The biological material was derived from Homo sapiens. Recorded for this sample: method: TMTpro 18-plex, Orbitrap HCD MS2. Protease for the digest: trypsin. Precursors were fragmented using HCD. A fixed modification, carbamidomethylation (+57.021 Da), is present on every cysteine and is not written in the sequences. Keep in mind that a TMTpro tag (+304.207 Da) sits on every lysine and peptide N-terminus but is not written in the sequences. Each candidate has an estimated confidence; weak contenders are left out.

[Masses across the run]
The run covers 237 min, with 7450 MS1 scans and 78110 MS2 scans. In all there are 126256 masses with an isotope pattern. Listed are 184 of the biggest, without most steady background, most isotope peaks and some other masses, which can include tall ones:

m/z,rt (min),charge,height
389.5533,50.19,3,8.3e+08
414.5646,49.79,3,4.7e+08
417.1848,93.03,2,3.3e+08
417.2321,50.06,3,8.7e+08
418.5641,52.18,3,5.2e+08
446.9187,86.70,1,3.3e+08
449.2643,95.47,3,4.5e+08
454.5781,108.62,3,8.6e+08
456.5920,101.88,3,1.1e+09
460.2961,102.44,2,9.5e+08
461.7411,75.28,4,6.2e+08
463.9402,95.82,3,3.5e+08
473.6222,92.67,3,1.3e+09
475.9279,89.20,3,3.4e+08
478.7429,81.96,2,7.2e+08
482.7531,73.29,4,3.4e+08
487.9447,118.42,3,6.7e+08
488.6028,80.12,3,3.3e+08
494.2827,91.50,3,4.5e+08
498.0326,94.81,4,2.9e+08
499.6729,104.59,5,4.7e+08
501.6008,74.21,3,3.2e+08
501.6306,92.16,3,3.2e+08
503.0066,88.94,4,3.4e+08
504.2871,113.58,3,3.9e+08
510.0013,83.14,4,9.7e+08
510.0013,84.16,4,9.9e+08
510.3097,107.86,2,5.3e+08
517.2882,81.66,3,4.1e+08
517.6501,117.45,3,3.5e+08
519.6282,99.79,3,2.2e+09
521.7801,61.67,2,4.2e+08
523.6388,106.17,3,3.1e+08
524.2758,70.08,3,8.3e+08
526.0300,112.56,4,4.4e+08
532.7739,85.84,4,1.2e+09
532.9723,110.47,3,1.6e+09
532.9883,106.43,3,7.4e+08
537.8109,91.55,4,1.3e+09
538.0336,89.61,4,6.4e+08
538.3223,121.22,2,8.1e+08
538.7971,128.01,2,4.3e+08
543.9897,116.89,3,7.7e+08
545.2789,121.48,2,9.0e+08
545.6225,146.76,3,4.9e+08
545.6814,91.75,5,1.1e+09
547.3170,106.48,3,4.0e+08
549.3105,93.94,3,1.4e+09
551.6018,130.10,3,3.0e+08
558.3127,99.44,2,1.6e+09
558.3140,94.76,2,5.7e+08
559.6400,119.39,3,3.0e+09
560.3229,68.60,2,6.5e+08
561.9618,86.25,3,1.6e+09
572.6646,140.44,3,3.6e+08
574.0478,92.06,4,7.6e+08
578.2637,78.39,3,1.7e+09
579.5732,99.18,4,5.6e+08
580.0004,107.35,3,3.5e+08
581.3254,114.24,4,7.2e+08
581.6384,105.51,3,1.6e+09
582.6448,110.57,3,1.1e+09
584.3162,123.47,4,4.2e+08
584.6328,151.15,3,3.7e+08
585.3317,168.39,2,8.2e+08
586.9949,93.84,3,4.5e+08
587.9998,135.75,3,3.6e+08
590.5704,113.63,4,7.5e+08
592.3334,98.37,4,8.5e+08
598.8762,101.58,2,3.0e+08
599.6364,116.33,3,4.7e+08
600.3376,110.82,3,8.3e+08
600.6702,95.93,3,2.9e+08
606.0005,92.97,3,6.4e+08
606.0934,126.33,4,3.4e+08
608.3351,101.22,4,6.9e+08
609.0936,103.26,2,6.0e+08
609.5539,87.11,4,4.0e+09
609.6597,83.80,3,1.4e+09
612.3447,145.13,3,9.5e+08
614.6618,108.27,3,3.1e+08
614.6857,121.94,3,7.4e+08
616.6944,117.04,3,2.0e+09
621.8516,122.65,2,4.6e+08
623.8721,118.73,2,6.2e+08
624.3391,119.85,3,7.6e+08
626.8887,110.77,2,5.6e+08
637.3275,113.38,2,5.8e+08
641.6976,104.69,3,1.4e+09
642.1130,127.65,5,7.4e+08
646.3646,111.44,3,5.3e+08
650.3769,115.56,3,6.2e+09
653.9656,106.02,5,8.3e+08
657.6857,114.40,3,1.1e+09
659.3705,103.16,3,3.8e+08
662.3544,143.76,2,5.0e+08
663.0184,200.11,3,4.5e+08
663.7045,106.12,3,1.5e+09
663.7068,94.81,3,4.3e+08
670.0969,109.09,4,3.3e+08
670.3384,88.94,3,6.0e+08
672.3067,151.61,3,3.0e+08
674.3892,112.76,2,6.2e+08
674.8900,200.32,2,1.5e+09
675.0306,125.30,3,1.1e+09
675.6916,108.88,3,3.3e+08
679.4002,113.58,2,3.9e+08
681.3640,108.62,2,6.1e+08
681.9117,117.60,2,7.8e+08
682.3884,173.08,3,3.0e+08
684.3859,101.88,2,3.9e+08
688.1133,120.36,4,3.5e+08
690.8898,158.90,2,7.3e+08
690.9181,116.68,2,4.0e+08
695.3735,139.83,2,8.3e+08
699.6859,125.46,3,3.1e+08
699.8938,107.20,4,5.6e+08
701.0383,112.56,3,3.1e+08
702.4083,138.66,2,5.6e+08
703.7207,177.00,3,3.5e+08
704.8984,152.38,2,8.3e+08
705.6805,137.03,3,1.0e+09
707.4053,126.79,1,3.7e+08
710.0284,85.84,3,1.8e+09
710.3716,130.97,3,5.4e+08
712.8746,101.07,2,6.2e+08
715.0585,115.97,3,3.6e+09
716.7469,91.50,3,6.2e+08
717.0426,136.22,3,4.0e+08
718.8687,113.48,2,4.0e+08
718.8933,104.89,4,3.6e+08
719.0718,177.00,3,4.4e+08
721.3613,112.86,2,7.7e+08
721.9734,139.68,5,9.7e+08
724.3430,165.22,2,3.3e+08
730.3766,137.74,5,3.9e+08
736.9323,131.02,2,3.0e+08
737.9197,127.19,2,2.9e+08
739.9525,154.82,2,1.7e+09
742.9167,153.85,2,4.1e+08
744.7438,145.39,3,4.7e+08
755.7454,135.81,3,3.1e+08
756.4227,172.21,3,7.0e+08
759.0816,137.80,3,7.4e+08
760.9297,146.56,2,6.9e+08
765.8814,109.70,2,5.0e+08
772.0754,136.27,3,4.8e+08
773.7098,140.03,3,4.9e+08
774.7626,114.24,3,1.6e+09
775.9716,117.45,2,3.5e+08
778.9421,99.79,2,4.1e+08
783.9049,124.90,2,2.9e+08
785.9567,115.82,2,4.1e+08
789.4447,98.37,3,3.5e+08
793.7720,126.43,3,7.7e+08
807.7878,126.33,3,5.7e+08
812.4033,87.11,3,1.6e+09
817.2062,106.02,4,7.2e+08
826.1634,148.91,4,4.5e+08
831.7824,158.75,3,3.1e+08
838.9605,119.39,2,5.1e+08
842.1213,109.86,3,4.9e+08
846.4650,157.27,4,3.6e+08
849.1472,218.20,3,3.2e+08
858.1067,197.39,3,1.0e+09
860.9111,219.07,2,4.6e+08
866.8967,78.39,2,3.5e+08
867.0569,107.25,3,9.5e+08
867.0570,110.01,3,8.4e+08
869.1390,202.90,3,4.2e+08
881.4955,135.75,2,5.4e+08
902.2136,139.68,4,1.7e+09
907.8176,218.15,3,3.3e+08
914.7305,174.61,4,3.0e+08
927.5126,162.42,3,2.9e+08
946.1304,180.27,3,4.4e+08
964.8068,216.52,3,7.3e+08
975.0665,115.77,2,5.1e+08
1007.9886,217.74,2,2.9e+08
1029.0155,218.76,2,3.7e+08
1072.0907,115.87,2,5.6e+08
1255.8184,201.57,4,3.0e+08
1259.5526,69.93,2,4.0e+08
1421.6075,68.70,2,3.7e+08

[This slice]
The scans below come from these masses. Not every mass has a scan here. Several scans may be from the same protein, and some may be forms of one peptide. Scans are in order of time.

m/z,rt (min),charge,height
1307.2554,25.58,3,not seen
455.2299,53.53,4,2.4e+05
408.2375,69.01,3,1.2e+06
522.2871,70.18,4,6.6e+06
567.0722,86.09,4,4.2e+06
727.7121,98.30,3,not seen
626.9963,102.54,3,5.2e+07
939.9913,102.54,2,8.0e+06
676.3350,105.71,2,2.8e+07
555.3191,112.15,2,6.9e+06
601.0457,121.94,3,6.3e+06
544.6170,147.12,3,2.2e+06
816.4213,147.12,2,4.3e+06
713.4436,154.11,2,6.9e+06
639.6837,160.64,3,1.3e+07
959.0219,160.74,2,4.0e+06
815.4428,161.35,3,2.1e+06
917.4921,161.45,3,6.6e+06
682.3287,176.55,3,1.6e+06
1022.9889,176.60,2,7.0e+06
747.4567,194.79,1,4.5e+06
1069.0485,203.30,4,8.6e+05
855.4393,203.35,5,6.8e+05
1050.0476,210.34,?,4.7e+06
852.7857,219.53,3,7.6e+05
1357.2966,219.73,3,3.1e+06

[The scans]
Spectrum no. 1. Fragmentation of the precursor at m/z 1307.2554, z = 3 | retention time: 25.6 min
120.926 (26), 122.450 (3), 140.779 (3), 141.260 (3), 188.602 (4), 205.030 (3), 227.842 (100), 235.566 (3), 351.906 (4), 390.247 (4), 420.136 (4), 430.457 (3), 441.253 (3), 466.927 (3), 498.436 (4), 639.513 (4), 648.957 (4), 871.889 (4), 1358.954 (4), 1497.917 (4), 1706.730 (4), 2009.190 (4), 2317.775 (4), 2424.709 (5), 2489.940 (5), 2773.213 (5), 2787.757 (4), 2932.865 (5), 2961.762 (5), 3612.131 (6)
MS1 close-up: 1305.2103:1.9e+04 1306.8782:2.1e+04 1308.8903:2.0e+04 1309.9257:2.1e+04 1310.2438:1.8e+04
Ions assigned: nothing assigned
Shortlist: no reliable match

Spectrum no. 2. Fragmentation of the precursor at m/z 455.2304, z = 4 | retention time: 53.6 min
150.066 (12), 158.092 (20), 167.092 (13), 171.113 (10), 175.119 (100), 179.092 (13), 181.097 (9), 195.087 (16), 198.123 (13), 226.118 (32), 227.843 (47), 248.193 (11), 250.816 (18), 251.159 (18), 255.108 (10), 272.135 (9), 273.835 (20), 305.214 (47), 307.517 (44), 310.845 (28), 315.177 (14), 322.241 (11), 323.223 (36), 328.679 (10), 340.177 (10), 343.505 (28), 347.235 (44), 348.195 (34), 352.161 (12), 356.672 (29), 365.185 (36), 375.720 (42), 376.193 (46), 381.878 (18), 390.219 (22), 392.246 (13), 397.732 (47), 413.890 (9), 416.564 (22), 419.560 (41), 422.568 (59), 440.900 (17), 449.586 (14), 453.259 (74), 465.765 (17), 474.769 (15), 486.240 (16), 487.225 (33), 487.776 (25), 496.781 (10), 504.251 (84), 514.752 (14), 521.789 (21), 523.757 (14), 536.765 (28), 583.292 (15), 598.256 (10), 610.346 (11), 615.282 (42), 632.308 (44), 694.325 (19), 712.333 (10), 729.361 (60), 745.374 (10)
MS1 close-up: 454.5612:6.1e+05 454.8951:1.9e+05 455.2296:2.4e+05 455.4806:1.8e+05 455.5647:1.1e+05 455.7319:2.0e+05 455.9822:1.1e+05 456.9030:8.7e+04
Ions assigned: nothing assigned
Shortlist: no reliable match

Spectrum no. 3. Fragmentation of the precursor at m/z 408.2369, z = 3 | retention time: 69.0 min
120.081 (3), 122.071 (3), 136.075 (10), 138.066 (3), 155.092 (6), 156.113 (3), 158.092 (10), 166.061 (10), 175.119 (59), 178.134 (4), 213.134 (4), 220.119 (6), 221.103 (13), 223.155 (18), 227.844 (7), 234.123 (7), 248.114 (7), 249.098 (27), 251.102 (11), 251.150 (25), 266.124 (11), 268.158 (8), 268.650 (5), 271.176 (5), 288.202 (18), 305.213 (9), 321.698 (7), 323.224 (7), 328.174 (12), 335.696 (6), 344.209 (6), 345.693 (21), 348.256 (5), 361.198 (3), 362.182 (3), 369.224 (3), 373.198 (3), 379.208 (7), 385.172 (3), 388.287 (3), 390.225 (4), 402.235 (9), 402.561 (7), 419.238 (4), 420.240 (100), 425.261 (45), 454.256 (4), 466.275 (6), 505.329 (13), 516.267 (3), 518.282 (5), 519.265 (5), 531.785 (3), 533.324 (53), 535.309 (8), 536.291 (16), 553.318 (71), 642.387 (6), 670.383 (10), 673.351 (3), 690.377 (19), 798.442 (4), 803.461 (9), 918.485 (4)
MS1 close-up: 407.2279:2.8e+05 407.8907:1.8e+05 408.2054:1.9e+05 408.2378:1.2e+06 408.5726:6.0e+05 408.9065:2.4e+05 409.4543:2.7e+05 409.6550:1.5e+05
Ions assigned:
m/z 175.119: y1 +R
m/z 288.202: y2 +L
m/z 425.261: y3 +H
m/z 213.134: y3++
m/z 553.318: y4 +Q
m/z 690.377: y5 +H
m/z 345.693: y5++
m/z 803.461: y6 +L
m/z 402.235: y6++
m/z 420.240: b1 +D
m/z 533.324: b2 +L
m/z 670.383: b3 +H
m/z 335.696: b3++
m/z 798.442: b4 +Q
m/z 158.092: y1-NH3
m/z 271.176: y2-NH3
m/z 535.309: y4-H2O
m/z 536.291: y4-NH3
m/z 268.650: y4-NH3++
m/z 673.351: y5-NH3
m/z 505.329: a2
m/z 642.387: a3
m/z 402.561: parent-NH3+++
m/z 223.155: internal LH-CO
m/z 251.150: internal LH
m/z 266.124: internal HQ
m/z 379.208: internal LHQ
m/z 516.267: internal LHQH
m/z 305.213: intact tag
Shortlist:
- DLHQHLR [confident]

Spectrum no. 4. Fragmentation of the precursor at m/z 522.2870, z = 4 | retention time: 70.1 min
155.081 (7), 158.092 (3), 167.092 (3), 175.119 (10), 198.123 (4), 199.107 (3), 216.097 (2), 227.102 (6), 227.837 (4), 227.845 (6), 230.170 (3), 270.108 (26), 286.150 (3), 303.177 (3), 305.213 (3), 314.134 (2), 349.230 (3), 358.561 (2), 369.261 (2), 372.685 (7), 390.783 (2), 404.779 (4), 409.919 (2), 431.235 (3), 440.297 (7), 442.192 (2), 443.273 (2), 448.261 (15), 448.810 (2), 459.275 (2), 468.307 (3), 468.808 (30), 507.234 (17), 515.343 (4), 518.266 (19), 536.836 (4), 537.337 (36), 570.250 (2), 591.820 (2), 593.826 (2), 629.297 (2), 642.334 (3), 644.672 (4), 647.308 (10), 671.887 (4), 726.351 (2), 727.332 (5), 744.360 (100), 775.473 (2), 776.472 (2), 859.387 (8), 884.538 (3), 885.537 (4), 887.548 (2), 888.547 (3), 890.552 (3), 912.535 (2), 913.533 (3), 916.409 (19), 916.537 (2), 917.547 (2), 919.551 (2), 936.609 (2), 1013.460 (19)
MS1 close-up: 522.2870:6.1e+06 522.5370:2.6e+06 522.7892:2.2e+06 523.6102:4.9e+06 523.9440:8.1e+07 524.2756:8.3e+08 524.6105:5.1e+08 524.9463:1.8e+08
Ions assigned:
m/z 175.119: y1 +R
m/z 303.177: y2 +Q
m/z 431.235: y3 +Q
m/z 518.266: y4 +S
m/z 647.308: y5 +E
m/z 744.360: y6 +P
m/z 372.685: y6++
m/z 859.387: y7 +D
m/z 916.409: y8 +G
m/z 1013.460: y9 +P
m/z 507.234: y9++
m/z 369.261: b1++ +K
m/z 404.779: b2++ +A
m/z 440.297: b3++ +A
m/z 936.609: b4 +G
m/z 468.808: b4++
m/z 537.337: b5++ +H
m/z 358.561: b5+++
m/z 409.919: b7+++ +PG
m/z 671.887: b8++ +D
m/z 448.261: b8+++
m/z 158.092: y1-NH3
m/z 286.150: y2-NH3
m/z 629.297: y5-H2O
m/z 726.351: y6-H2O
m/z 727.332: y6-NH3
m/z 155.081: internal PG
m/z 199.107: internal PE-CO
m/z 216.097: internal SQ
m/z 227.102: internal PE
m/z 270.108: internal PGD
m/z 314.134: internal PES
m/z 442.192: internal PESQ
m/z 570.250: internal PESQQ
m/z 305.213: intact tag
Shortlist:
- KAAGHPGDPESQQR [confident]

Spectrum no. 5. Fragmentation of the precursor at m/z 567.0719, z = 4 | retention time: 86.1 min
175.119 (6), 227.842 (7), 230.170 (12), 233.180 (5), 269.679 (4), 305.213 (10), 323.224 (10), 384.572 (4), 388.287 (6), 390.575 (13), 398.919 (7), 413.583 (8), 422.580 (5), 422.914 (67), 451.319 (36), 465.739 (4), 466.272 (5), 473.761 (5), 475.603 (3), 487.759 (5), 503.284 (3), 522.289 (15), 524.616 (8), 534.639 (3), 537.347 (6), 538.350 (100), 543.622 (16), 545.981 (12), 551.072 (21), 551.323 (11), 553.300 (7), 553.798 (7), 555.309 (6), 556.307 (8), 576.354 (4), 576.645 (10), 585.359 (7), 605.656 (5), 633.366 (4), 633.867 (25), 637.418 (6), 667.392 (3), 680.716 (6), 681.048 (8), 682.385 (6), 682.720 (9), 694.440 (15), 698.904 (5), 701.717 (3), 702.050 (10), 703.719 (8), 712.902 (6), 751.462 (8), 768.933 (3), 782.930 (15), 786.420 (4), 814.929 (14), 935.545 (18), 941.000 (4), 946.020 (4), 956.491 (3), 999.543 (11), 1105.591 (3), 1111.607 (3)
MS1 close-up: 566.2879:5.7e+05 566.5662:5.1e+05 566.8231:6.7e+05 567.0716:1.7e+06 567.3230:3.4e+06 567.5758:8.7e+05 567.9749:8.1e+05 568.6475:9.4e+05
Ions assigned:
m/z 451.319: y1 +K
m/z 538.350: y2 +S
m/z 269.679: y2++
m/z 637.418: y3 +V
m/z 694.440: y4 +G
m/z 999.543: y7 +GTM[Oxidation]
m/z 576.354: b4++
m/z 384.572: b4+++
m/z 633.867: b5++ +N[Deamidated]
m/z 422.914: b5+++
m/z 712.902: b7++ +GT
m/z 475.603: b7+++
m/z 786.420: b8++ +M[Oxidation]
m/z 524.616: b8+++
m/z 814.929: b9++ +G
m/z 543.622: b9+++
m/z 576.645: b10+++ +V
m/z 605.656: b11+++ +S
m/z 935.545: y7-CH4SO
m/z 551.072: parent-CH4SO++++
m/z 305.213: intact tag
m/z 551.323: parent-CH4SO++++ M+1
Shortlist:
- RKEEN[Deamidated]GTM[Oxidation]GVSK [confident]

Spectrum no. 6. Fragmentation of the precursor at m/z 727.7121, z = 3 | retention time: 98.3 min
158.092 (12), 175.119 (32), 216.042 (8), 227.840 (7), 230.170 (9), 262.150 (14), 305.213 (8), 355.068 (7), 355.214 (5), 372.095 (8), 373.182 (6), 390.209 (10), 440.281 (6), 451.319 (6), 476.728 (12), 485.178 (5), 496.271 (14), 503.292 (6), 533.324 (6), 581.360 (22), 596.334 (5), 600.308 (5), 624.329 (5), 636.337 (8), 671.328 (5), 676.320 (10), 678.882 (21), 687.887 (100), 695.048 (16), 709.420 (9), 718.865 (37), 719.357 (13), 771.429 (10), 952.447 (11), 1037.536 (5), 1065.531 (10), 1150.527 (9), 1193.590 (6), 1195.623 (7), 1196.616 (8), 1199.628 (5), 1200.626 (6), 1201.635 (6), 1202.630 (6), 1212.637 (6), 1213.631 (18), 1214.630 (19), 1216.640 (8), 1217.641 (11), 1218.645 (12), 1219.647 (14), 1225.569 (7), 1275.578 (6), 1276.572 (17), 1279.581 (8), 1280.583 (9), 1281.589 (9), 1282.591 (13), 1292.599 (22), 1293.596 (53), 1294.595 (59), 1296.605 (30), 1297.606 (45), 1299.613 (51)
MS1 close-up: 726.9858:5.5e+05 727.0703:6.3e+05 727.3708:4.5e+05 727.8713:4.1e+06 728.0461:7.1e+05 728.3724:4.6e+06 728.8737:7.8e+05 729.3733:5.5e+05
Ions assigned: nothing assigned
Shortlist: no confident match

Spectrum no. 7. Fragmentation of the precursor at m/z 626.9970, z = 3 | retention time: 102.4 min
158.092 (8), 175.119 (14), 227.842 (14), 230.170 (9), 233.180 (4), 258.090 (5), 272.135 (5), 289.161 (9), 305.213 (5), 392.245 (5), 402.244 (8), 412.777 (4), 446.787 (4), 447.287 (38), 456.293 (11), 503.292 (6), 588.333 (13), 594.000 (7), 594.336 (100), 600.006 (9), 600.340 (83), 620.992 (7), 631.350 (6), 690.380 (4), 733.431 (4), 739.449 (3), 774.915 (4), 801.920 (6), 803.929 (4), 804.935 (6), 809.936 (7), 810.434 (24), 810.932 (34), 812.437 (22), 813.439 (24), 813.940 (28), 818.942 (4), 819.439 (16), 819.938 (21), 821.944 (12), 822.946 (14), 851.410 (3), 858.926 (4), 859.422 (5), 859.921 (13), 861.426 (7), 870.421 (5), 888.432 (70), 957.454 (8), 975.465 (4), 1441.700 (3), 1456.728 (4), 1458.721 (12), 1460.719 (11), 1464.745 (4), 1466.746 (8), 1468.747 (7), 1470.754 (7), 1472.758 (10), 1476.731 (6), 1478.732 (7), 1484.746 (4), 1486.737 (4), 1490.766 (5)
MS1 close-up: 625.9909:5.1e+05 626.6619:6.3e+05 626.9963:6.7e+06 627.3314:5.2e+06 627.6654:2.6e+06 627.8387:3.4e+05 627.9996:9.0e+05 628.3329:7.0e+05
Ions assigned:
m/z 175.119: y1 +R
m/z 289.161: y3 +GG
m/z 402.244: y4 +L
m/z 503.292: y5 +T
m/z 631.350: y6 +Q
m/z 888.432: y8 +PC
m/z 392.245: b1 +S
m/z 412.777: b2++ +K
m/z 158.092: y1-NH3
m/z 272.135: y3-NH3
m/z 870.421: y8-H2O
m/z 957.454: y9-H3PO4
m/z 447.287: b3-H3PO4++
m/z 1460.719: b7-NH3
m/z 690.380: b7-H3PO4++
m/z 594.336: parent-H3PO4+++
m/z 620.992: parent-H2O+++
m/z 305.213: intact tag
Shortlist:
- SKS[Phospho]PCQTLGGR [confident]

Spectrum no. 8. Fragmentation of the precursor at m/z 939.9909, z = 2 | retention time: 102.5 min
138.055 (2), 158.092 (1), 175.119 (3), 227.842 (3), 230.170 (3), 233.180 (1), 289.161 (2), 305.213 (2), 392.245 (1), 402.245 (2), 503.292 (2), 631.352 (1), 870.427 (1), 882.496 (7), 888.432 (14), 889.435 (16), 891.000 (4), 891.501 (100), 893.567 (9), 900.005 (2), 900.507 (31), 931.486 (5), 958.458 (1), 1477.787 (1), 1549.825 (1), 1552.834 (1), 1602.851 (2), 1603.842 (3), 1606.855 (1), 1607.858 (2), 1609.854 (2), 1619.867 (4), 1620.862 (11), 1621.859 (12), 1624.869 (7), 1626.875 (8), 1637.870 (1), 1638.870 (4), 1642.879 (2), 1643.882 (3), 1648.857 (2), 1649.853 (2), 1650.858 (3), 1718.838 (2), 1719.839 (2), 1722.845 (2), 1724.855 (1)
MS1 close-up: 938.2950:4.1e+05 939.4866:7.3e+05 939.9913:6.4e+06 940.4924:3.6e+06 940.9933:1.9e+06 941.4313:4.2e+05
Same neutral mass as scan 7, at another charge and at about the same time. The peaks in common include scan 7's b1, y1, y3, y4, y5, y6 and y8.
Ions assigned:
m/z 175.119: y1 +R
m/z 289.161: y3 +GG
m/z 402.245: y4 +L
m/z 503.292: y5 +T
m/z 631.352: y6 +Q
m/z 888.432: y8 +PC
m/z 392.245: b1 +S
m/z 158.092: y1-NH3
m/z 870.427: y8-H2O
m/z 893.567: b3-H3PO4
m/z 891.000: parent-H3PO4++
m/z 305.213: intact tag
Shortlist:
- SKS[Phospho]PCQTLGGR [confident]

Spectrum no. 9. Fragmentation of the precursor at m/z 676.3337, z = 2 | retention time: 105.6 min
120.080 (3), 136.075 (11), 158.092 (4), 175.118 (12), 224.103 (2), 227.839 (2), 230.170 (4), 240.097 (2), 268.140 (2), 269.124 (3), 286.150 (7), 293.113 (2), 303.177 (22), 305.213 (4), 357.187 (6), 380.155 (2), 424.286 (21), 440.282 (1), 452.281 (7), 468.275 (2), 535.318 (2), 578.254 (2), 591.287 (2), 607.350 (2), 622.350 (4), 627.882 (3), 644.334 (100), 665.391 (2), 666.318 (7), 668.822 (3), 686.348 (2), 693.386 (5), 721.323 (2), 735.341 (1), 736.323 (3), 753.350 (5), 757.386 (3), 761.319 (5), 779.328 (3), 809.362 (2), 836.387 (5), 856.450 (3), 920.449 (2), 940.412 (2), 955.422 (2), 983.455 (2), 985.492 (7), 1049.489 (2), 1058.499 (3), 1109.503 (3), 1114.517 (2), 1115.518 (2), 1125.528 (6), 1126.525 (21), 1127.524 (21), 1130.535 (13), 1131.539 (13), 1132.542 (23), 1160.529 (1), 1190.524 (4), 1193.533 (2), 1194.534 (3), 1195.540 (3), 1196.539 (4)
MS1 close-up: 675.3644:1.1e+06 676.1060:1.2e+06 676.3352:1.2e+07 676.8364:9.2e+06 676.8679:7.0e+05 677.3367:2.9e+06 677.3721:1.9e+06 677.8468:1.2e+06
Ions assigned:
m/z 175.118: y1 +R
m/z 303.177: y2 +Q
m/z 666.318: y5 +AYE
m/z 753.350: y6 +S
m/z 452.281: b1 +F
m/z 686.348: b3 +M[Oxidation]S
m/z 757.386: b4 +A
m/z 920.449: b5 +Y
m/z 1049.489: b6 +E
m/z 158.092: y1-NH3
m/z 286.150: y2-NH3
m/z 578.254: y4-NH3
m/z 735.341: y6-H2O
m/z 736.323: y6-NH3
m/z 836.387: y7-CH4SO
m/z 535.318: b2-CH4SO
m/z 622.350: b3-CH4SO
m/z 693.386: b4-CH4SO
m/z 856.450: b5-CH4SO
m/z 985.492: b6-CH4SO
m/z 1160.529: b7-NH3
m/z 424.286: a1
m/z 644.334: parent-CH4SO++
m/z 120.080: F immonium
m/z 136.075: Y immonium
m/z 305.213: intact tag
Shortlist:
- FM[Oxidation]SAYEQR [confident]

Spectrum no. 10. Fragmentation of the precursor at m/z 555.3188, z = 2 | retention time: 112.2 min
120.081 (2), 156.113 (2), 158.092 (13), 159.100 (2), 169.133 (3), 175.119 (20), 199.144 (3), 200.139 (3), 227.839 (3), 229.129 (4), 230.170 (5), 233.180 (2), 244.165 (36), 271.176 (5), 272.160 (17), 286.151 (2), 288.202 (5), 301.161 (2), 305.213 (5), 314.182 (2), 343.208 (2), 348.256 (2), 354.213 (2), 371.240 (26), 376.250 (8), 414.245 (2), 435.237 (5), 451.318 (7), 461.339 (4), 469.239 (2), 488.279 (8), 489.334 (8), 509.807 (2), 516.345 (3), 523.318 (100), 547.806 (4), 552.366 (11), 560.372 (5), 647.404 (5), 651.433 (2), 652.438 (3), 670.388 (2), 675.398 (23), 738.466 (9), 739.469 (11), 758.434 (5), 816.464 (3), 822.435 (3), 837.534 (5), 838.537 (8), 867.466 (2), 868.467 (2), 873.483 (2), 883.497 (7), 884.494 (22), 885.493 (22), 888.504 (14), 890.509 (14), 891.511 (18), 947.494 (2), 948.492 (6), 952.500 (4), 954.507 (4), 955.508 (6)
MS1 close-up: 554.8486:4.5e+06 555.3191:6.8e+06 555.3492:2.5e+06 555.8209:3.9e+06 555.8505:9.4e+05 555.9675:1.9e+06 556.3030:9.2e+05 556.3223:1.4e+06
Ions assigned:
m/z 175.119: y1 +R
m/z 288.202: y2 +L
m/z 435.237: y3 +M[Oxidation]
m/z 376.250: b1 +A
m/z 489.334: b2 +I
m/z 560.372: b3 +A
m/z 675.398: b4 +D
m/z 822.435: b5 +M[Oxidation]
m/z 158.092: y1-NH3
m/z 271.176: y2-NH3
m/z 371.240: y3-CH4SO
m/z 670.388: y6-CH4SO
m/z 758.434: b5-CH4SO
m/z 348.256: a1
m/z 461.339: a2
m/z 647.404: a4
m/z 523.318: parent-CH4SO++
m/z 305.213: intact tag
Shortlist:
- AIADM[Oxidation]LR [confident]

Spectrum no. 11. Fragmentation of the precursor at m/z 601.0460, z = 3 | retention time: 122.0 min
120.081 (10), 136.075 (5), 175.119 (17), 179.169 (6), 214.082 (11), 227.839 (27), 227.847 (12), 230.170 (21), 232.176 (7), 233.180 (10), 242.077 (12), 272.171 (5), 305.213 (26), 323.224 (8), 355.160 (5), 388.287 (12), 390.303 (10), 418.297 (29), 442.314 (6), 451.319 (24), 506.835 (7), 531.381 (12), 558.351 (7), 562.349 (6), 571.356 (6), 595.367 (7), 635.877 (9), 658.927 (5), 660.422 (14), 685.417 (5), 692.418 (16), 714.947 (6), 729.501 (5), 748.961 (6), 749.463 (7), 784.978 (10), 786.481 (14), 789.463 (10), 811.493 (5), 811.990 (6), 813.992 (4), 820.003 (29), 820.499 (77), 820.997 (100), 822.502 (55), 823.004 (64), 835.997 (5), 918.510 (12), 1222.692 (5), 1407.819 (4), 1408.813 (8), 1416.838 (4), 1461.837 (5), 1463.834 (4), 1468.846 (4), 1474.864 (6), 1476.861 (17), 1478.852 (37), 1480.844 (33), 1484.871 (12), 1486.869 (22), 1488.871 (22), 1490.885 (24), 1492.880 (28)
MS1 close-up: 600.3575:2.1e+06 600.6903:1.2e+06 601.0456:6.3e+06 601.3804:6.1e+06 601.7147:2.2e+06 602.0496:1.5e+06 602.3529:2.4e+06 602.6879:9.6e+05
Ions assigned:
m/z 451.319: y1 +K
m/z 442.314: y2++ +K
m/z 506.835: y3++ +E
m/z 571.356: y4++ +E
m/z 635.877: y5++ +E
m/z 692.418: y6++ +L
m/z 418.297: b1 +L
m/z 531.381: b2 +L
m/z 660.422: b3 +E
m/z 789.463: b4 +E
m/z 918.510: b5 +E
m/z 562.349: y4-H2O++
m/z 390.303: a1
m/z 595.367: parent-NH3+++
m/z 305.213: intact tag
Shortlist:
- LLEEEKK [probable]
- IIEEEKK [unlikely]
Mass alone cannot separate the I and L versions.

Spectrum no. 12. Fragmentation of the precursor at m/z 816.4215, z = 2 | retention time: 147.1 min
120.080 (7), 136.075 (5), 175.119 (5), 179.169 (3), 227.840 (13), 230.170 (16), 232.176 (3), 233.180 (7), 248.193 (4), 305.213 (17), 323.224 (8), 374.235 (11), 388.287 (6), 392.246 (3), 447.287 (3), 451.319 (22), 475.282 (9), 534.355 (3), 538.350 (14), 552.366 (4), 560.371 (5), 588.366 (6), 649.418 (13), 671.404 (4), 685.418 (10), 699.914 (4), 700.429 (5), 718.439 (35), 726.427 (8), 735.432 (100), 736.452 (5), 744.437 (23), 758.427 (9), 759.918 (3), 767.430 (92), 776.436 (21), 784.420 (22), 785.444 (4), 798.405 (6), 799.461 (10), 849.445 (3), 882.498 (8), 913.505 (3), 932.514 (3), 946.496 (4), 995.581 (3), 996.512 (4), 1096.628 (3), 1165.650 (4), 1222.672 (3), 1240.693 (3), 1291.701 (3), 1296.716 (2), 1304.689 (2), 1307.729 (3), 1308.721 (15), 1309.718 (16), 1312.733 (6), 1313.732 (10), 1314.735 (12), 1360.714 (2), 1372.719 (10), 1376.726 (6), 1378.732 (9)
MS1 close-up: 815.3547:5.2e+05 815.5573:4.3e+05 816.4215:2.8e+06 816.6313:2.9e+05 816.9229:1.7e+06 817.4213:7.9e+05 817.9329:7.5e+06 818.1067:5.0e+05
Ions assigned:
m/z 451.319: y1 +K
m/z 538.350: y2 +S
m/z 685.418: y3 +F
m/z 799.461: y4 +N
m/z 946.496: y5 +M[Oxidation]
m/z 392.246: b1 +S
m/z 882.498: y5-CH4SO
m/z 995.581: y6-CH4SO
m/z 475.282: b2-H3PO4
m/z 588.366: b3-H3PO4
m/z 849.445: b5-H3PO4
m/z 996.512: b6-H3PO4
m/z 767.430: parent-H3PO4++
m/z 784.420: parent-CH4SO++
m/z 120.080: F immonium
m/z 305.213: intact tag
Shortlist:
- ST[Phospho]LM[Oxidation]NFSK [likely]
- S[Phospho]TLM[Oxidation]NFSK [unlikely]
Positional isomers that this scan does not fully resolve.

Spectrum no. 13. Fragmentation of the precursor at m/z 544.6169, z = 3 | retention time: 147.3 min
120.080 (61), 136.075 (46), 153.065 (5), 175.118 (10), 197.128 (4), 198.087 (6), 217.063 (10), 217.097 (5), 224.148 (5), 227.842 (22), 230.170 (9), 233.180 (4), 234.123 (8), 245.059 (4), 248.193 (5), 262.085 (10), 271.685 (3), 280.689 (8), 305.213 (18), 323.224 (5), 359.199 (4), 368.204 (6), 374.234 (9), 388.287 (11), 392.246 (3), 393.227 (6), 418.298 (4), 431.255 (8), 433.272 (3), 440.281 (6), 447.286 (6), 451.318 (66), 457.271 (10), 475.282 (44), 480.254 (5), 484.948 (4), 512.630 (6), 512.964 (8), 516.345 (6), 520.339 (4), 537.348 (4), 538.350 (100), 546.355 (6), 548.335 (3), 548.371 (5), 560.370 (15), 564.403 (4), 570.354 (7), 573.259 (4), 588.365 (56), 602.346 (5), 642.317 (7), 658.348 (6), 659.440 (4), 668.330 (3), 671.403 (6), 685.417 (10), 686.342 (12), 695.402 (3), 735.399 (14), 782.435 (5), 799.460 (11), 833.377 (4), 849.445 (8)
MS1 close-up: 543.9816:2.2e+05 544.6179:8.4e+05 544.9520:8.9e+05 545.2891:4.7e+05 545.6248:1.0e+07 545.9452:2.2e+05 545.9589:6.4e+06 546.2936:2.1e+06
Ions assigned:
m/z 451.318: y1 +K
m/z 538.350: y2 +S
m/z 685.417: y3 +F
m/z 799.460: y4 +N
m/z 392.246: b1 +S
m/z 573.259: b2 +T[Phospho]
m/z 686.342: b3 +L
m/z 833.377: b4 +M[Oxidation]
m/z 520.339: y2-H2O
m/z 782.435: y4-NH3
m/z 475.282: b2-H3PO4
m/z 588.365: b3-H3PO4
m/z 668.330: b3-H2O
m/z 735.399: b4-H3PO4
m/z 849.445: b5-H3PO4
m/z 658.348: a3
m/z 262.085: internal M[Oxidation]N
m/z 120.080: F immonium
m/z 305.213: intact tag
Shortlist:
- ST[Phospho]LM[Oxidation]NFSK [likely]
- S[Phospho]TLM[Oxidation]NFSK [unlikely]
Positional isomers that this scan does not fully resolve.

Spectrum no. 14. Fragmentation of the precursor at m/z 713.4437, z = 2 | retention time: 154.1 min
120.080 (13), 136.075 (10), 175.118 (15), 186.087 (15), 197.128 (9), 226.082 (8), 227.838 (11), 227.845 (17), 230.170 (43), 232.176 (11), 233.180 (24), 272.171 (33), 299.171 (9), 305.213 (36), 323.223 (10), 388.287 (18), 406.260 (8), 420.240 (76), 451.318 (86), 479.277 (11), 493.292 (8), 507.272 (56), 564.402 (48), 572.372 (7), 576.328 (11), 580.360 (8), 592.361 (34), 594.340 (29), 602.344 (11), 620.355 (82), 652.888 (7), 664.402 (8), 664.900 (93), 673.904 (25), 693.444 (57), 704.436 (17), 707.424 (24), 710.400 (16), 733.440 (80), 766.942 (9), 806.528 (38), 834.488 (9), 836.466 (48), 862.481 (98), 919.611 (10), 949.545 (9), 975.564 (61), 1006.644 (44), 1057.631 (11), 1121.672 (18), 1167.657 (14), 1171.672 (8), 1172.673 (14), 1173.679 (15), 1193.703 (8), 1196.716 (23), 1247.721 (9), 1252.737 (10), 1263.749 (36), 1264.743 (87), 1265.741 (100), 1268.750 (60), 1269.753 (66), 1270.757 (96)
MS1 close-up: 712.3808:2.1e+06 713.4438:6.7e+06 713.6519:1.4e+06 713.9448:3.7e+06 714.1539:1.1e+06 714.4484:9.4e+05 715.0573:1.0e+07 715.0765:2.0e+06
Ions assigned:
m/z 451.318: y1 +K
m/z 564.402: y2 +L
m/z 693.444: y3 +E
m/z 806.528: y4 +I
m/z 919.611: y5 +L
m/z 1006.644: y6 +S
m/z 420.240: b1 +D
m/z 507.272: b2 +S
m/z 620.355: b3 +L
m/z 733.440: b4 +I
m/z 862.481: b5 +E
m/z 975.564: b6 +L
m/z 602.344: b3-H2O
m/z 479.277: a2
m/z 592.361: a3
m/z 834.488: a5
m/z 704.436: parent-H2O++
m/z 305.213: intact tag
Shortlist:
- DSLIELK [confident]
Further peaks fit a co-eluting peptide: TSTLELQNQLDEYKEK/4 at m/z 713.65, with b2 493.292, y2 580.360, b3 594.340, b4 707.424, b5 836.466, b6 949.545

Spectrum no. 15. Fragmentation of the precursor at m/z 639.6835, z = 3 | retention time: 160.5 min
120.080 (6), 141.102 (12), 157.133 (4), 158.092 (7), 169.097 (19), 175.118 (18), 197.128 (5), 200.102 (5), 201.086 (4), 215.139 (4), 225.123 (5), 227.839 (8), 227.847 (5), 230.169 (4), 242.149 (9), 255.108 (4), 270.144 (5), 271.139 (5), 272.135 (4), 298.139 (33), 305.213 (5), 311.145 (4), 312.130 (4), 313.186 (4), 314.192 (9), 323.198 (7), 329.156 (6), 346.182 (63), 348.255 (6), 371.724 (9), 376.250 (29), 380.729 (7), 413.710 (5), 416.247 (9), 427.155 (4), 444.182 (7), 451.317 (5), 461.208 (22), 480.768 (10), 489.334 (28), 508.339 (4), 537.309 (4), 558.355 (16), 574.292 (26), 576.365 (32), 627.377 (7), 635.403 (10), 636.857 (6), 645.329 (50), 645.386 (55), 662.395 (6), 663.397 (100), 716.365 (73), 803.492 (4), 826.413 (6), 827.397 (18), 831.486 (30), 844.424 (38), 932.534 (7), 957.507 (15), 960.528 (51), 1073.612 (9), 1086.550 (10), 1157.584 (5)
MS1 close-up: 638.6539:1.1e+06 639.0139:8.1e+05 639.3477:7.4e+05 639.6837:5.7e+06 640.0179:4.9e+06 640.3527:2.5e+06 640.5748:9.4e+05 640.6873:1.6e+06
Ions assigned:
m/z 175.118: y1 +R
m/z 346.182: y3 +GN
m/z 461.208: y4 +D
m/z 574.292: y5 +I
m/z 645.329: y6 +A
m/z 716.365: y7 +A
m/z 844.424: y8 +Q
m/z 957.507: y9 +L
m/z 1086.550: y10 +E
m/z 1157.584: y11 +A
m/z 376.250: b1 +A
m/z 489.334: b2 +L
m/z 576.365: b3 +S
m/z 663.397: b4 +S
m/z 831.486: b6 +PA
m/z 960.528: b7 +E
m/z 1073.612: b8 +L
m/z 158.092: y1-NH3
m/z 272.135: y2-NH3
m/z 329.156: y3-NH3
m/z 444.182: y4-NH3
m/z 826.413: y8-H2O
m/z 827.397: y8-NH3
m/z 413.710: y8-H2O++
m/z 558.355: b3-H2O
m/z 645.386: b4-H2O
m/z 348.255: a1
m/z 635.403: a4
m/z 803.492: a6
m/z 932.534: a7
m/z 141.102: internal PA-CO
m/z 169.097: internal PA
m/z 200.102: internal QA
m/z 201.086: internal AE
m/z 242.149: internal LQ
m/z 271.139: internal QAA
m/z 298.139: internal PAE
m/z 313.186: internal LQA
m/z 305.213: intact tag
Shortlist:
- ALSSPAELQAAIDGNR [confident]

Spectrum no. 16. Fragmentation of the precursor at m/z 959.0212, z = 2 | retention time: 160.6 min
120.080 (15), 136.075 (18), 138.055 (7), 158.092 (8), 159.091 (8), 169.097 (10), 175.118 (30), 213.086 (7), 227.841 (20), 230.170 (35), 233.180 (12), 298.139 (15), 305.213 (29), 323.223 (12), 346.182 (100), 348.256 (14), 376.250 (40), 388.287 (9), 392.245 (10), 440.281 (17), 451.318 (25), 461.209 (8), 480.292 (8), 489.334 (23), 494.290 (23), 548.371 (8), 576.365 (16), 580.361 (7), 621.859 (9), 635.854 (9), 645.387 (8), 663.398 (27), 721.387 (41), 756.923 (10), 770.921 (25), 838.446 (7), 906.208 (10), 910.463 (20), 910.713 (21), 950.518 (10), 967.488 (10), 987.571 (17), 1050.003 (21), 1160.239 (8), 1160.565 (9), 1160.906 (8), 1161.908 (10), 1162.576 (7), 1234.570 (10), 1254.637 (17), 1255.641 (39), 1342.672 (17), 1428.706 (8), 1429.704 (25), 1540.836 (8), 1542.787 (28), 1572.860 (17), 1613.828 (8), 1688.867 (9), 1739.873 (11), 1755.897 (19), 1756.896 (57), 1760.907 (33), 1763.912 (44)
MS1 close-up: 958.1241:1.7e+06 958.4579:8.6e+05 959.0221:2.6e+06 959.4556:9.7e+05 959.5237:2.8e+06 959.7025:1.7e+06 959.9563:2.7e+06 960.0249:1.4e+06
The same neutral mass as scan 15, at another charge and at about the same time. Shared peaks include scan 15's b1, b2, b3, b4, y1, y3 and y4.
Ions assigned:
m/z 175.118: y1 +R
m/z 346.182: y3 +GN
m/z 461.209: y4 +D
m/z 1254.637: y12
m/z 1428.706: y14 +SS
m/z 376.250: b1 +A
m/z 489.334: b2 +L
m/z 576.365: b3 +S
m/z 663.398: b4 +S
m/z 158.092: y1-NH3
m/z 645.387: b4-H2O
m/z 348.256: a1
m/z 548.371: a3
m/z 298.139: internal PAE
m/z 305.213: intact tag
Shortlist:
- ALSSPAELQAAIDGNR [probable]

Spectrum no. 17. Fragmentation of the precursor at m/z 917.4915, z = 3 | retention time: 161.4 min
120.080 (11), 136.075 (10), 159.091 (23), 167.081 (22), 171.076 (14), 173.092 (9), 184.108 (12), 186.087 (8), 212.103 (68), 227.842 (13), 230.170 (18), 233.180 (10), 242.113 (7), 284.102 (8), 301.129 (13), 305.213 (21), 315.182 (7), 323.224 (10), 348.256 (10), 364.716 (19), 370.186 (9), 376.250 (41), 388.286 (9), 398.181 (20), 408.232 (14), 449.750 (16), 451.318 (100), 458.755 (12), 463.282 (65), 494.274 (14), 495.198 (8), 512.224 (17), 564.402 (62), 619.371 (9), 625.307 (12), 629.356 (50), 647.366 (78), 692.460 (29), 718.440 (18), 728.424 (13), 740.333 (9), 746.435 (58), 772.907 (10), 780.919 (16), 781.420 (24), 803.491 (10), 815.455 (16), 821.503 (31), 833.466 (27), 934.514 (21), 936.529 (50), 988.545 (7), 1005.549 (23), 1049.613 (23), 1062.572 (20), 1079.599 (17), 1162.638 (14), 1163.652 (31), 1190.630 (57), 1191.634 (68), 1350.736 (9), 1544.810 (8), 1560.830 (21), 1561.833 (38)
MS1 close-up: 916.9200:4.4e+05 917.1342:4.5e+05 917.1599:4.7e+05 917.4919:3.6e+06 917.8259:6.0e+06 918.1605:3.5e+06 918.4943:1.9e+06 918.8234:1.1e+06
Ions assigned:
m/z 451.318: y1 +K
m/z 564.402: y2 +L
m/z 692.460: y3 +Q
m/z 821.503: y4 +E
m/z 936.529: y5 +D
m/z 1049.613: y6 +L
m/z 1163.652: y7 +N
m/z 1560.830: y10 +PNW
m/z 780.919: y10++
m/z 376.250: b1 +A
m/z 463.282: b2 +S
m/z 647.366: b4 +PS
m/z 746.435: b5 +V
m/z 833.466: b6 +S
m/z 934.514: b7 +T
m/z 1005.549: b8 +A
m/z 1062.572: b9 +G
m/z 1190.630: b10 +Q
m/z 803.491: y4-H2O
m/z 629.356: b4-H2O
m/z 728.424: b5-H2O
m/z 815.455: b6-H2O
m/z 348.256: a1
m/z 619.371: a4
m/z 718.440: a5
m/z 1162.638: a10
m/z 173.092: internal TA
m/z 184.108: internal PN-CO
m/z 186.087: internal GQ
m/z 212.103: internal PN
m/z 301.129: internal NW
m/z 398.181: internal PNW
m/z 512.224: internal PNWN
m/z 625.307: internal PNWNL
m/z 740.333: internal PNWNLD
m/z 159.091: W immonium
m/z 305.213: intact tag
m/z 781.420: y10++ M+1
m/z 1191.634: b10 M+1
m/z 1561.833: y10 M+1
Shortlist:
- ASPSVSTAGQPNWNLDEQLK [confident]

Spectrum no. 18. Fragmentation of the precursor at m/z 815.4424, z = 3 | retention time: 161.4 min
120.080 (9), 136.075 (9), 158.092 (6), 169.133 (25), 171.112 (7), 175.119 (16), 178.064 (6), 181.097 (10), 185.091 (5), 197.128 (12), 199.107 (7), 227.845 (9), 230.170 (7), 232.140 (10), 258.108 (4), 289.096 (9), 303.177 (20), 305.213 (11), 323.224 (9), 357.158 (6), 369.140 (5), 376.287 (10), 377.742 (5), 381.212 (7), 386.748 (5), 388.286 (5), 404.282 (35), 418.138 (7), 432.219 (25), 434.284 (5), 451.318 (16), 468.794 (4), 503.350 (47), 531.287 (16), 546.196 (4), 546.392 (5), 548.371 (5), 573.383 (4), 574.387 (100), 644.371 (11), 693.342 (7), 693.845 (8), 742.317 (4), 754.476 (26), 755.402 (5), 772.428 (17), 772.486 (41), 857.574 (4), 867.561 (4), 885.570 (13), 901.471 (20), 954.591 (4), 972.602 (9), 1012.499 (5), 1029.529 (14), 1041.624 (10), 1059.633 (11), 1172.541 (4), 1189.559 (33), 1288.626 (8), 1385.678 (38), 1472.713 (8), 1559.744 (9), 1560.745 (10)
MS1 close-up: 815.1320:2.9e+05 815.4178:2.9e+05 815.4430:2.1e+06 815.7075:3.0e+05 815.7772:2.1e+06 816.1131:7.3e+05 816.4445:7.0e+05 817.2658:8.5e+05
Ions assigned:
m/z 175.119: y1 +R
m/z 232.140: y2 +G
m/z 303.177: y3 +A
m/z 432.219: y4 +E
m/z 531.287: y5 +V
m/z 644.371: y6 +L
m/z 772.428: y7 +Q
m/z 901.471: y8 +E
m/z 1029.529: y9 +Q
m/z 1189.559: y10 +C
m/z 1288.626: y11 +V
m/z 1385.678: y12 +P
m/z 693.342: y12++
m/z 1472.713: y13 +S
m/z 1559.744: y14 +S
m/z 404.282: b1 +V
m/z 503.350: b2 +V
m/z 574.387: b3 +A
m/z 772.486: b5 +PT
m/z 885.570: b6 +I
m/z 972.602: b7 +S
m/z 1059.633: b8 +S
m/z 158.092: y1-NH3
m/z 755.402: y7-NH3
m/z 1012.499: y9-NH3
m/z 1172.541: y10-NH3
m/z 754.476: b5-H2O
m/z 867.561: b6-H2O
m/z 954.591: b7-H2O
m/z 1041.624: b8-H2O
m/z 376.287: a1
m/z 546.392: a3
m/z 857.574: a6
m/z 169.133: internal PV-CO
m/z 171.112: internal VA
m/z 181.097: internal PT-H2O
m/z 185.091: internal SP
m/z 197.128: internal PV
m/z 199.107: internal PT
m/z 258.108: internal QE
m/z 289.096: internal CQ
m/z 357.158: internal PVC
m/z 418.138: internal CQE
m/z 546.196: internal CQEQ
m/z 742.317: internal PVCQEQ
m/z 305.213: intact tag
m/z 693.845: y12++ M+1
m/z 1560.745: y14 M+1
Shortlist:
- VVAPTISSPVCQEQLVEAGR [confident]

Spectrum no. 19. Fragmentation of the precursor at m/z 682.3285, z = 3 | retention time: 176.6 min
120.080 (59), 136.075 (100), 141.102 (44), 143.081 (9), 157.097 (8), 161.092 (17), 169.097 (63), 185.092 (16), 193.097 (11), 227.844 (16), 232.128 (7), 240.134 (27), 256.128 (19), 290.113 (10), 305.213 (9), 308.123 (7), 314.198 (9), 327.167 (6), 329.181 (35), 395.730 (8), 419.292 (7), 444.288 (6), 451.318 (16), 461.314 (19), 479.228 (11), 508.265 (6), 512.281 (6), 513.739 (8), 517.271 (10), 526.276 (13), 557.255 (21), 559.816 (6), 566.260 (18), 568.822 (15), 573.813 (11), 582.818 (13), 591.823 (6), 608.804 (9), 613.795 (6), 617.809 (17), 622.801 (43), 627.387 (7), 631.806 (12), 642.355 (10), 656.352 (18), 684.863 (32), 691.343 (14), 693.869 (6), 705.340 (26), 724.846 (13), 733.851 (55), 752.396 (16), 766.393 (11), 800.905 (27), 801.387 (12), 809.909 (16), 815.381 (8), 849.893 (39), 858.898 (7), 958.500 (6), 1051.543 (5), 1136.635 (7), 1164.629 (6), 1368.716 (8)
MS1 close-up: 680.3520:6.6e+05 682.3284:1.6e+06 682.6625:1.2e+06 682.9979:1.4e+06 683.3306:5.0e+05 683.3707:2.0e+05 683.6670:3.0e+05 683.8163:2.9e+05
Ions assigned:
m/z 161.092: y2 +AA
m/z 232.128: y3 +A
m/z 329.181: y4 +P
m/z 461.314: b1 +R
m/z 631.806: b8++
m/z 705.340: b9++ +F
m/z 733.851: b10++ +G
m/z 815.381: b11++ +Y
m/z 858.898: b12++ +S
m/z 143.081: y2-H2O
m/z 627.387: b3-H3PO4
m/z 314.198: b3-H3PO4++
m/z 395.730: b4-H3PO4++
m/z 479.228: b5-H2O++
m/z 1051.543: b7-H3PO4
m/z 526.276: b7-H3PO4++
m/z 566.260: b7-H2O++
m/z 1164.629: b8-H3PO4
m/z 582.818: b8-H3PO4++
m/z 622.801: b8-H2O++
m/z 656.352: b9-H3PO4++
m/z 1368.716: b10-H3PO4
m/z 684.863: b10-H3PO4++
m/z 724.846: b10-H2O++
m/z 766.393: b11-H3PO4++
m/z 809.909: b12-H3PO4++
m/z 849.893: b12-H2O++
m/z 141.102: internal PA-CO
m/z 157.097: internal SP-CO
m/z 169.097: internal PA
m/z 185.092: internal SP
m/z 240.134: internal PAA
m/z 256.128: internal SPA
m/z 290.113: internal GYS-H2O
m/z 308.123: internal GYS
m/z 327.167: internal SPAA
m/z 120.080: F immonium
m/z 136.075: Y immonium
m/z 305.213: intact tag
Shortlist:
- RPS[Phospho]YSSSLFGYSPAAA [probable]

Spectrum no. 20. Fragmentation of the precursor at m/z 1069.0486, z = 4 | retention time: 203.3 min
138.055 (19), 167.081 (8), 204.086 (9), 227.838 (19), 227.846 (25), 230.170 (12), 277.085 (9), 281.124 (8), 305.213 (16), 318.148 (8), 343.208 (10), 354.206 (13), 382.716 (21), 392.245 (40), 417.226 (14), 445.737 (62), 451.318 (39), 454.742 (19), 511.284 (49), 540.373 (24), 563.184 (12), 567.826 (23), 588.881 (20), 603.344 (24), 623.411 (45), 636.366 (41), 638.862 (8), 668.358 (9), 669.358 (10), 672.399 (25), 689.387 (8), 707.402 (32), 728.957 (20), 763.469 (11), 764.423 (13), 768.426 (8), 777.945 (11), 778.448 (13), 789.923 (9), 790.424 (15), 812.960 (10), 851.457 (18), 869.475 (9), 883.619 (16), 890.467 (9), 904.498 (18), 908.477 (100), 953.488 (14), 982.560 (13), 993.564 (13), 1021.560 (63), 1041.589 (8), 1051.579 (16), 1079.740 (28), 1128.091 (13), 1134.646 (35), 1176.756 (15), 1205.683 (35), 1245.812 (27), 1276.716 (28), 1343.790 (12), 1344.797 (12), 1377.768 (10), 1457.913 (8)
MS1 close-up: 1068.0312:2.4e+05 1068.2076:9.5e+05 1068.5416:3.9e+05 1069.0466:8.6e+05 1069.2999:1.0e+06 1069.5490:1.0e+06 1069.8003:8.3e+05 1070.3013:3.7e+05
Ions assigned:
m/z 451.318: y1 +K
m/z 883.619: y2 +K
m/z 1079.740: y4 +PV
m/z 540.373: y4++
m/z 1343.790: y6 +PS[Phospho]
m/z 672.399: y6++
m/z 777.945: y8++ +PN
m/z 953.488: y11++ +PSS[Phospho]
m/z 392.245: b1 +S
m/z 636.366: b3 +PF
m/z 707.402: b4 +A
m/z 764.423: b5 +G
m/z 851.457: b6 +S
m/z 908.477: b7 +G
m/z 1021.560: b8 +I
m/z 1134.646: b9 +L
m/z 1205.683: b10 +A
m/z 1276.716: b11 +A
m/z 1377.768: b12 +T
m/z 1245.812: y6-H3PO4
m/z 623.411: y6-H3PO4++
m/z 728.957: y8-H3PO4++
m/z 904.498: y11-H3PO4++
m/z 689.387: b4-H2O
m/z 890.467: b7-H2O
m/z 993.564: a8
m/z 277.085: internal M[Oxidation]E
m/z 318.148: internal GIM[Oxidation]
m/z 563.184: internal PSS[Phospho]PN
m/z 305.213: intact tag
m/z 778.448: y8++ M+1
m/z 1344.797: y6 M+1
Shortlist:
- SPFAGSGILAATNSTELGIM[Oxidation]EPSS[Phospho]PNPS[Phospho]PVKK [probable]
- SPFAGSGILAATNSTELGIM[Oxidation]EPS[Phospho]SPNPS[Phospho]PVKK [unlikely]
Positional isomers that this scan does not fully resolve.

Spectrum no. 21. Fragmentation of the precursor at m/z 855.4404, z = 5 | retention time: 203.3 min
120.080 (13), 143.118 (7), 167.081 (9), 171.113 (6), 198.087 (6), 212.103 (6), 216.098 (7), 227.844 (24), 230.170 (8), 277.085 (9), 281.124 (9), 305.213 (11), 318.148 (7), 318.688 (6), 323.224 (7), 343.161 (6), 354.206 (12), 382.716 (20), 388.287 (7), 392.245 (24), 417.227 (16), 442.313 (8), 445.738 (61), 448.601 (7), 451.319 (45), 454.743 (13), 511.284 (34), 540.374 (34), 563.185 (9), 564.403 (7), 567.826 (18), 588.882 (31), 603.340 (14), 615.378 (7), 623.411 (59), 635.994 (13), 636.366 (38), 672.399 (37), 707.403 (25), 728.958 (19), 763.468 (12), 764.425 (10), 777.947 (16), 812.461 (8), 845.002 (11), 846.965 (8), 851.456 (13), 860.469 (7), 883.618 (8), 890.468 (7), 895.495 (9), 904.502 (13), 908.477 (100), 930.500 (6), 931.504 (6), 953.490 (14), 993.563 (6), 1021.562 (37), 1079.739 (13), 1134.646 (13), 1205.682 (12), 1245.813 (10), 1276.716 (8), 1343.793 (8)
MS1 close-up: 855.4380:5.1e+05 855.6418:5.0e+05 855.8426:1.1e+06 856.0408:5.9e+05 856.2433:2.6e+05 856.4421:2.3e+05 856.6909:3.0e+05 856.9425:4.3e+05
The same neutral mass as scan 20, at another charge and at about the same time. Shared peaks include that scan's y1, y2, y4, y4++, y6, y6++, y8++ and y11++.
Ions assigned:
m/z 451.319: y1 +K
m/z 883.618: y2 +K
m/z 442.313: y2++
m/z 1079.739: y4 +PV
m/z 540.374: y4++
m/z 1343.793: y6 +PS[Phospho]
m/z 672.399: y6++
m/z 448.601: y6+++
m/z 777.947: y8++ +PN
m/z 953.490: y11++ +PSS[Phospho]
m/z 635.994: y11+++
m/z 392.245: b1 +S
m/z 636.366: b3 +PF
m/z 707.403: b4 +A
m/z 764.425: b5 +G
m/z 851.456: b6 +S
m/z 908.477: b7 +G
m/z 1021.562: b8 +I
m/z 1134.646: b9 +L
m/z 1205.682: b10 +A
m/z 1276.716: b11 +A
m/z 1245.813: y6-H3PO4
m/z 623.411: y6-H3PO4++
m/z 728.958: y8-H3PO4++
m/z 812.461: y9-H3PO4++
m/z 904.502: y11-H3PO4++
m/z 890.468: b7-H2O
m/z 993.563: a8
m/z 143.118: internal GI-CO
m/z 171.113: internal GI
m/z 198.087: internal TN-H2O
m/z 212.103: internal PN
m/z 216.098: internal TN
m/z 277.085: internal M[Oxidation]E
m/z 318.148: internal GIM[Oxidation]
m/z 563.185: internal PSS[Phospho]PN
m/z 120.080: F immonium
m/z 305.213: intact tag
Shortlist:
- SPFAGSGILAATNSTELGIM[Oxidation]EPSS[Phospho]PNPS[Phospho]PVKK [probable]

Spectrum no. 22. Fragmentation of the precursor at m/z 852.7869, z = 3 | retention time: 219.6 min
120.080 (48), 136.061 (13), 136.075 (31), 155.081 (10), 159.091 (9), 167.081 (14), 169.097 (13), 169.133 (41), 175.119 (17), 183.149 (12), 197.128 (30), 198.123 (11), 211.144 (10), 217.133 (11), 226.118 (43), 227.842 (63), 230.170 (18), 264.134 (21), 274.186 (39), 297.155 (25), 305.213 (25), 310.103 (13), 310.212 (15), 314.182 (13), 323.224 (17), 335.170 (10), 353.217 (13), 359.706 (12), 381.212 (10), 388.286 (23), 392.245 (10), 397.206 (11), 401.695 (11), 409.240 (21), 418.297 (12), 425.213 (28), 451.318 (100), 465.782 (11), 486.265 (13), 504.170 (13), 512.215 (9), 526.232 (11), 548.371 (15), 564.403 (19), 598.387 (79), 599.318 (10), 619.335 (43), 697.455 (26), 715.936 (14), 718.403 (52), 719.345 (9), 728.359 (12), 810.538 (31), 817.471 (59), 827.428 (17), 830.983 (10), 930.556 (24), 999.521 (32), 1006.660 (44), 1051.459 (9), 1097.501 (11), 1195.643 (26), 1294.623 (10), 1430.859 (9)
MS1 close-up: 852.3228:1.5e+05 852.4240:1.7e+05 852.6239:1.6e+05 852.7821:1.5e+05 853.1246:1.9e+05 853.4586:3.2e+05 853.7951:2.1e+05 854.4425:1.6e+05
Ions assigned:
m/z 175.119: y1 +R
m/z 274.186: y2 +V
m/z 486.265: y4 +PD
m/z 1097.501: y9
m/z 619.335: b3 +QAD
m/z 718.403: b4 +V
m/z 817.471: b5 +V
m/z 930.556: b6 +L
m/z 999.521: y9-H3PO4
m/z 1195.643: y11-H3PO4
m/z 120.080: F immonium
m/z 136.075: Y immonium
m/z 305.213: intact tag
Shortlist:
- QADVVLLGYPVPFSLS[Phospho]PDVR [likely]
- QADVVLLGYPVPFS[Phospho]LSPDVR [unlikely]
Positional isomers that this scan does not fully resolve.

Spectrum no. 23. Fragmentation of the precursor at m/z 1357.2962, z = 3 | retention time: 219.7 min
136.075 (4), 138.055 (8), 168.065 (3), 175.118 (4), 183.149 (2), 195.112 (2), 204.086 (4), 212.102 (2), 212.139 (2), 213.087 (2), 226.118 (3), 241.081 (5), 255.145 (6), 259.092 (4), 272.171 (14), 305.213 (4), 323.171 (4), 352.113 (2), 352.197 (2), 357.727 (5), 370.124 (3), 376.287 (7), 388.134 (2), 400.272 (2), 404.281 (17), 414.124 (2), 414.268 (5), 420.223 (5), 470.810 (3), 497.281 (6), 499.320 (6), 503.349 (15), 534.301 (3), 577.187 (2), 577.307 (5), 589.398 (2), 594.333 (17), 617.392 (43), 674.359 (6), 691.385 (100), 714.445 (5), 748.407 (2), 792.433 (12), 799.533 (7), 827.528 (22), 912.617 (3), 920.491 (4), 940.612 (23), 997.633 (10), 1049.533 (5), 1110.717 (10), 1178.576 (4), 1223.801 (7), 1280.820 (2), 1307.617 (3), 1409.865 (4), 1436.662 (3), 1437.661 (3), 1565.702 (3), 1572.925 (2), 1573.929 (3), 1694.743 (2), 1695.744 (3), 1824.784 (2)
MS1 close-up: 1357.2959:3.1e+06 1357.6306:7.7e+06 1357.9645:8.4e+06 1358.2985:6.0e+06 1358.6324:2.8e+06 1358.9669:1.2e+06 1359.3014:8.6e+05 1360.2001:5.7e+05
Ions assigned:
m/z 175.118: y1 +R
m/z 272.171: y2 +P
m/z 497.281: y4 +PQ
m/z 594.333: y5 +P
m/z 691.385: y6 +P
m/z 792.433: y7 +T
m/z 920.491: y8 +Q
m/z 1049.533: y9 +E
m/z 1178.576: y10 +E
m/z 1307.617: y11 +E
m/z 1436.662: y12 +E
m/z 1565.702: y13 +E
m/z 1694.743: y14 +E
m/z 404.281: b1 +V
m/z 503.349: b2 +V
m/z 617.392: b3 +N
m/z 714.445: b4 +P
m/z 827.528: b5 +L
m/z 940.612: b6 +I
m/z 997.633: b7 +G
m/z 1110.717: b8 +L
m/z 1223.801: b9 +L
m/z 1280.820: b10 +G
m/z 1409.865: b11 +E
m/z 1572.925: b12 +Y
m/z 255.145: y2-NH3
m/z 577.307: y5-NH3
m/z 674.359: y6-NH3
m/z 1824.784: y32-H2O++
m/z 376.287: a1
m/z 589.398: a3
m/z 799.533: a5
m/z 912.617: a6
m/z 195.112: internal PP
m/z 212.102: internal NP
m/z 226.118: internal PQ
m/z 241.081: internal EE-H2O
m/z 259.092: internal EE
m/z 323.171: internal PPQ
m/z 370.124: internal EEE-H2O
m/z 388.134: internal EEE
m/z 420.223: internal PPPQ
m/z 136.075: Y immonium
m/z 305.213: intact tag
m/z 1437.661: y12 M+1
m/z 1573.929: b12 M+1
m/z 1695.744: y14 M+1
Shortlist:
- VVNPLIGLLGEYGGDS[Phospho]DYEEEEEEEQTPPPQPR [likely]
- VVNPLIGLLGEYGGDSDY[Phospho]EEEEEEEQTPPPQPR [unlikely]
Positional isomers that this scan does not fully resolve.

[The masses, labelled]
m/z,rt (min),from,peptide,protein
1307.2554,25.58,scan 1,unassigned,-
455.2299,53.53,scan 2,unassigned,-
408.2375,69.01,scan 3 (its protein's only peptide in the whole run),DLHQHLR,VMA12 (rests on one peptide)
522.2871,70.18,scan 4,KAAGHPGDPESQQR,TLN1
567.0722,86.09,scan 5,RKEEN[Deamidated]GTM[Oxidation]GVSK,THOC2
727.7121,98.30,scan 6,unassigned,-
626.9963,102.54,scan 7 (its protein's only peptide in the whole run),SKS[Phospho]PCQTLGGR,TINF2 (rests on one peptide)
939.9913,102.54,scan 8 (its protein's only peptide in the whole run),SKS[Phospho]PCQTLGGR,TINF2 (rests on one peptide)
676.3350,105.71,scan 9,FM[Oxidation]SAYEQR,SF3A2
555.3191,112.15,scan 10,AIADM[Oxidation]LR,TLN1
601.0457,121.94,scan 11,LLEEEKK,THOC2 (or a close relative)
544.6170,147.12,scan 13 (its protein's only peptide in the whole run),ST[Phospho]LM[Oxidation]NFSK (site uncertain),STON2 (rests on one peptide)
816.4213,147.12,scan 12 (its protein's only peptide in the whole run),ST[Phospho]LM[Oxidation]NFSK (site uncertain),STON2 (rests on one peptide)
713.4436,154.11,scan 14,DSLIELK,THOC2
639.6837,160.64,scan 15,ALSSPAELQAAIDGNR,ARID3B
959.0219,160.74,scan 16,ALSSPAELQAAIDGNR,ARID3B
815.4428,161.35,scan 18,VVAPTISSPVCQEQLVEAGR,TLN1
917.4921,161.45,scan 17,ASPSVSTAGQPNWNLDEQLK,ARID3B
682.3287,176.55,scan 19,RPS[Phospho]YSSSLFGYSPAAA,ARID3B
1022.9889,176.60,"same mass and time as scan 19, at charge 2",RPS[Phospho]YSSSLFGYSPAAA,ARID3B
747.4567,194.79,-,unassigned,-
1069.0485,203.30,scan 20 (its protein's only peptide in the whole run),SPFAGSGILAATNSTELGIM[Oxidation]EPSS[Phospho]PNPS[Phospho]PVKK (site uncertain),SYDE2 (rests on one peptide)
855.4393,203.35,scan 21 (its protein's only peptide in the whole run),SPFAGSGILAATNSTELGIM[Oxidation]EPSS[Phospho]PNPS[Phospho]PVKK,SYDE2 (rests on one peptide)
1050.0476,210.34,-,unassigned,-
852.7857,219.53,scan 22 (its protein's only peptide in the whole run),QADVVLLGYPVPFSLS[Phospho]PDVR (site uncertain),PGGHG (rests on one peptide)
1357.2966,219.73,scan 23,VVNPLIGLLGEYGGDS[Phospho]DYEEEEEEEQTPPPQPR (site uncertain),RBM6

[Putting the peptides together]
- Scans 4, 10 and 18: 3 peptides of Talin-1 (TLN1, Q9Y490). These scans cover residues 722-741, 1171-1184 and 2211-2217 of its 2541 residues.
- Scans 5, 11 and 14: 3 peptides of THO complex subunit 2 (THOC2, Q8NI27). These scans cover residues 938-944, 1426-1432 and 1500-1511 of its 1593 residues. 1 of the peptides could also come from a close relative.
- Scans 15, 16, 17 and 19: 3 peptides of AT-rich interactive domain-containing protein 3B (ARID3B, Q8IVW6). These scans cover residues 164-183, 308-323 and 328-343 of its 561 residues.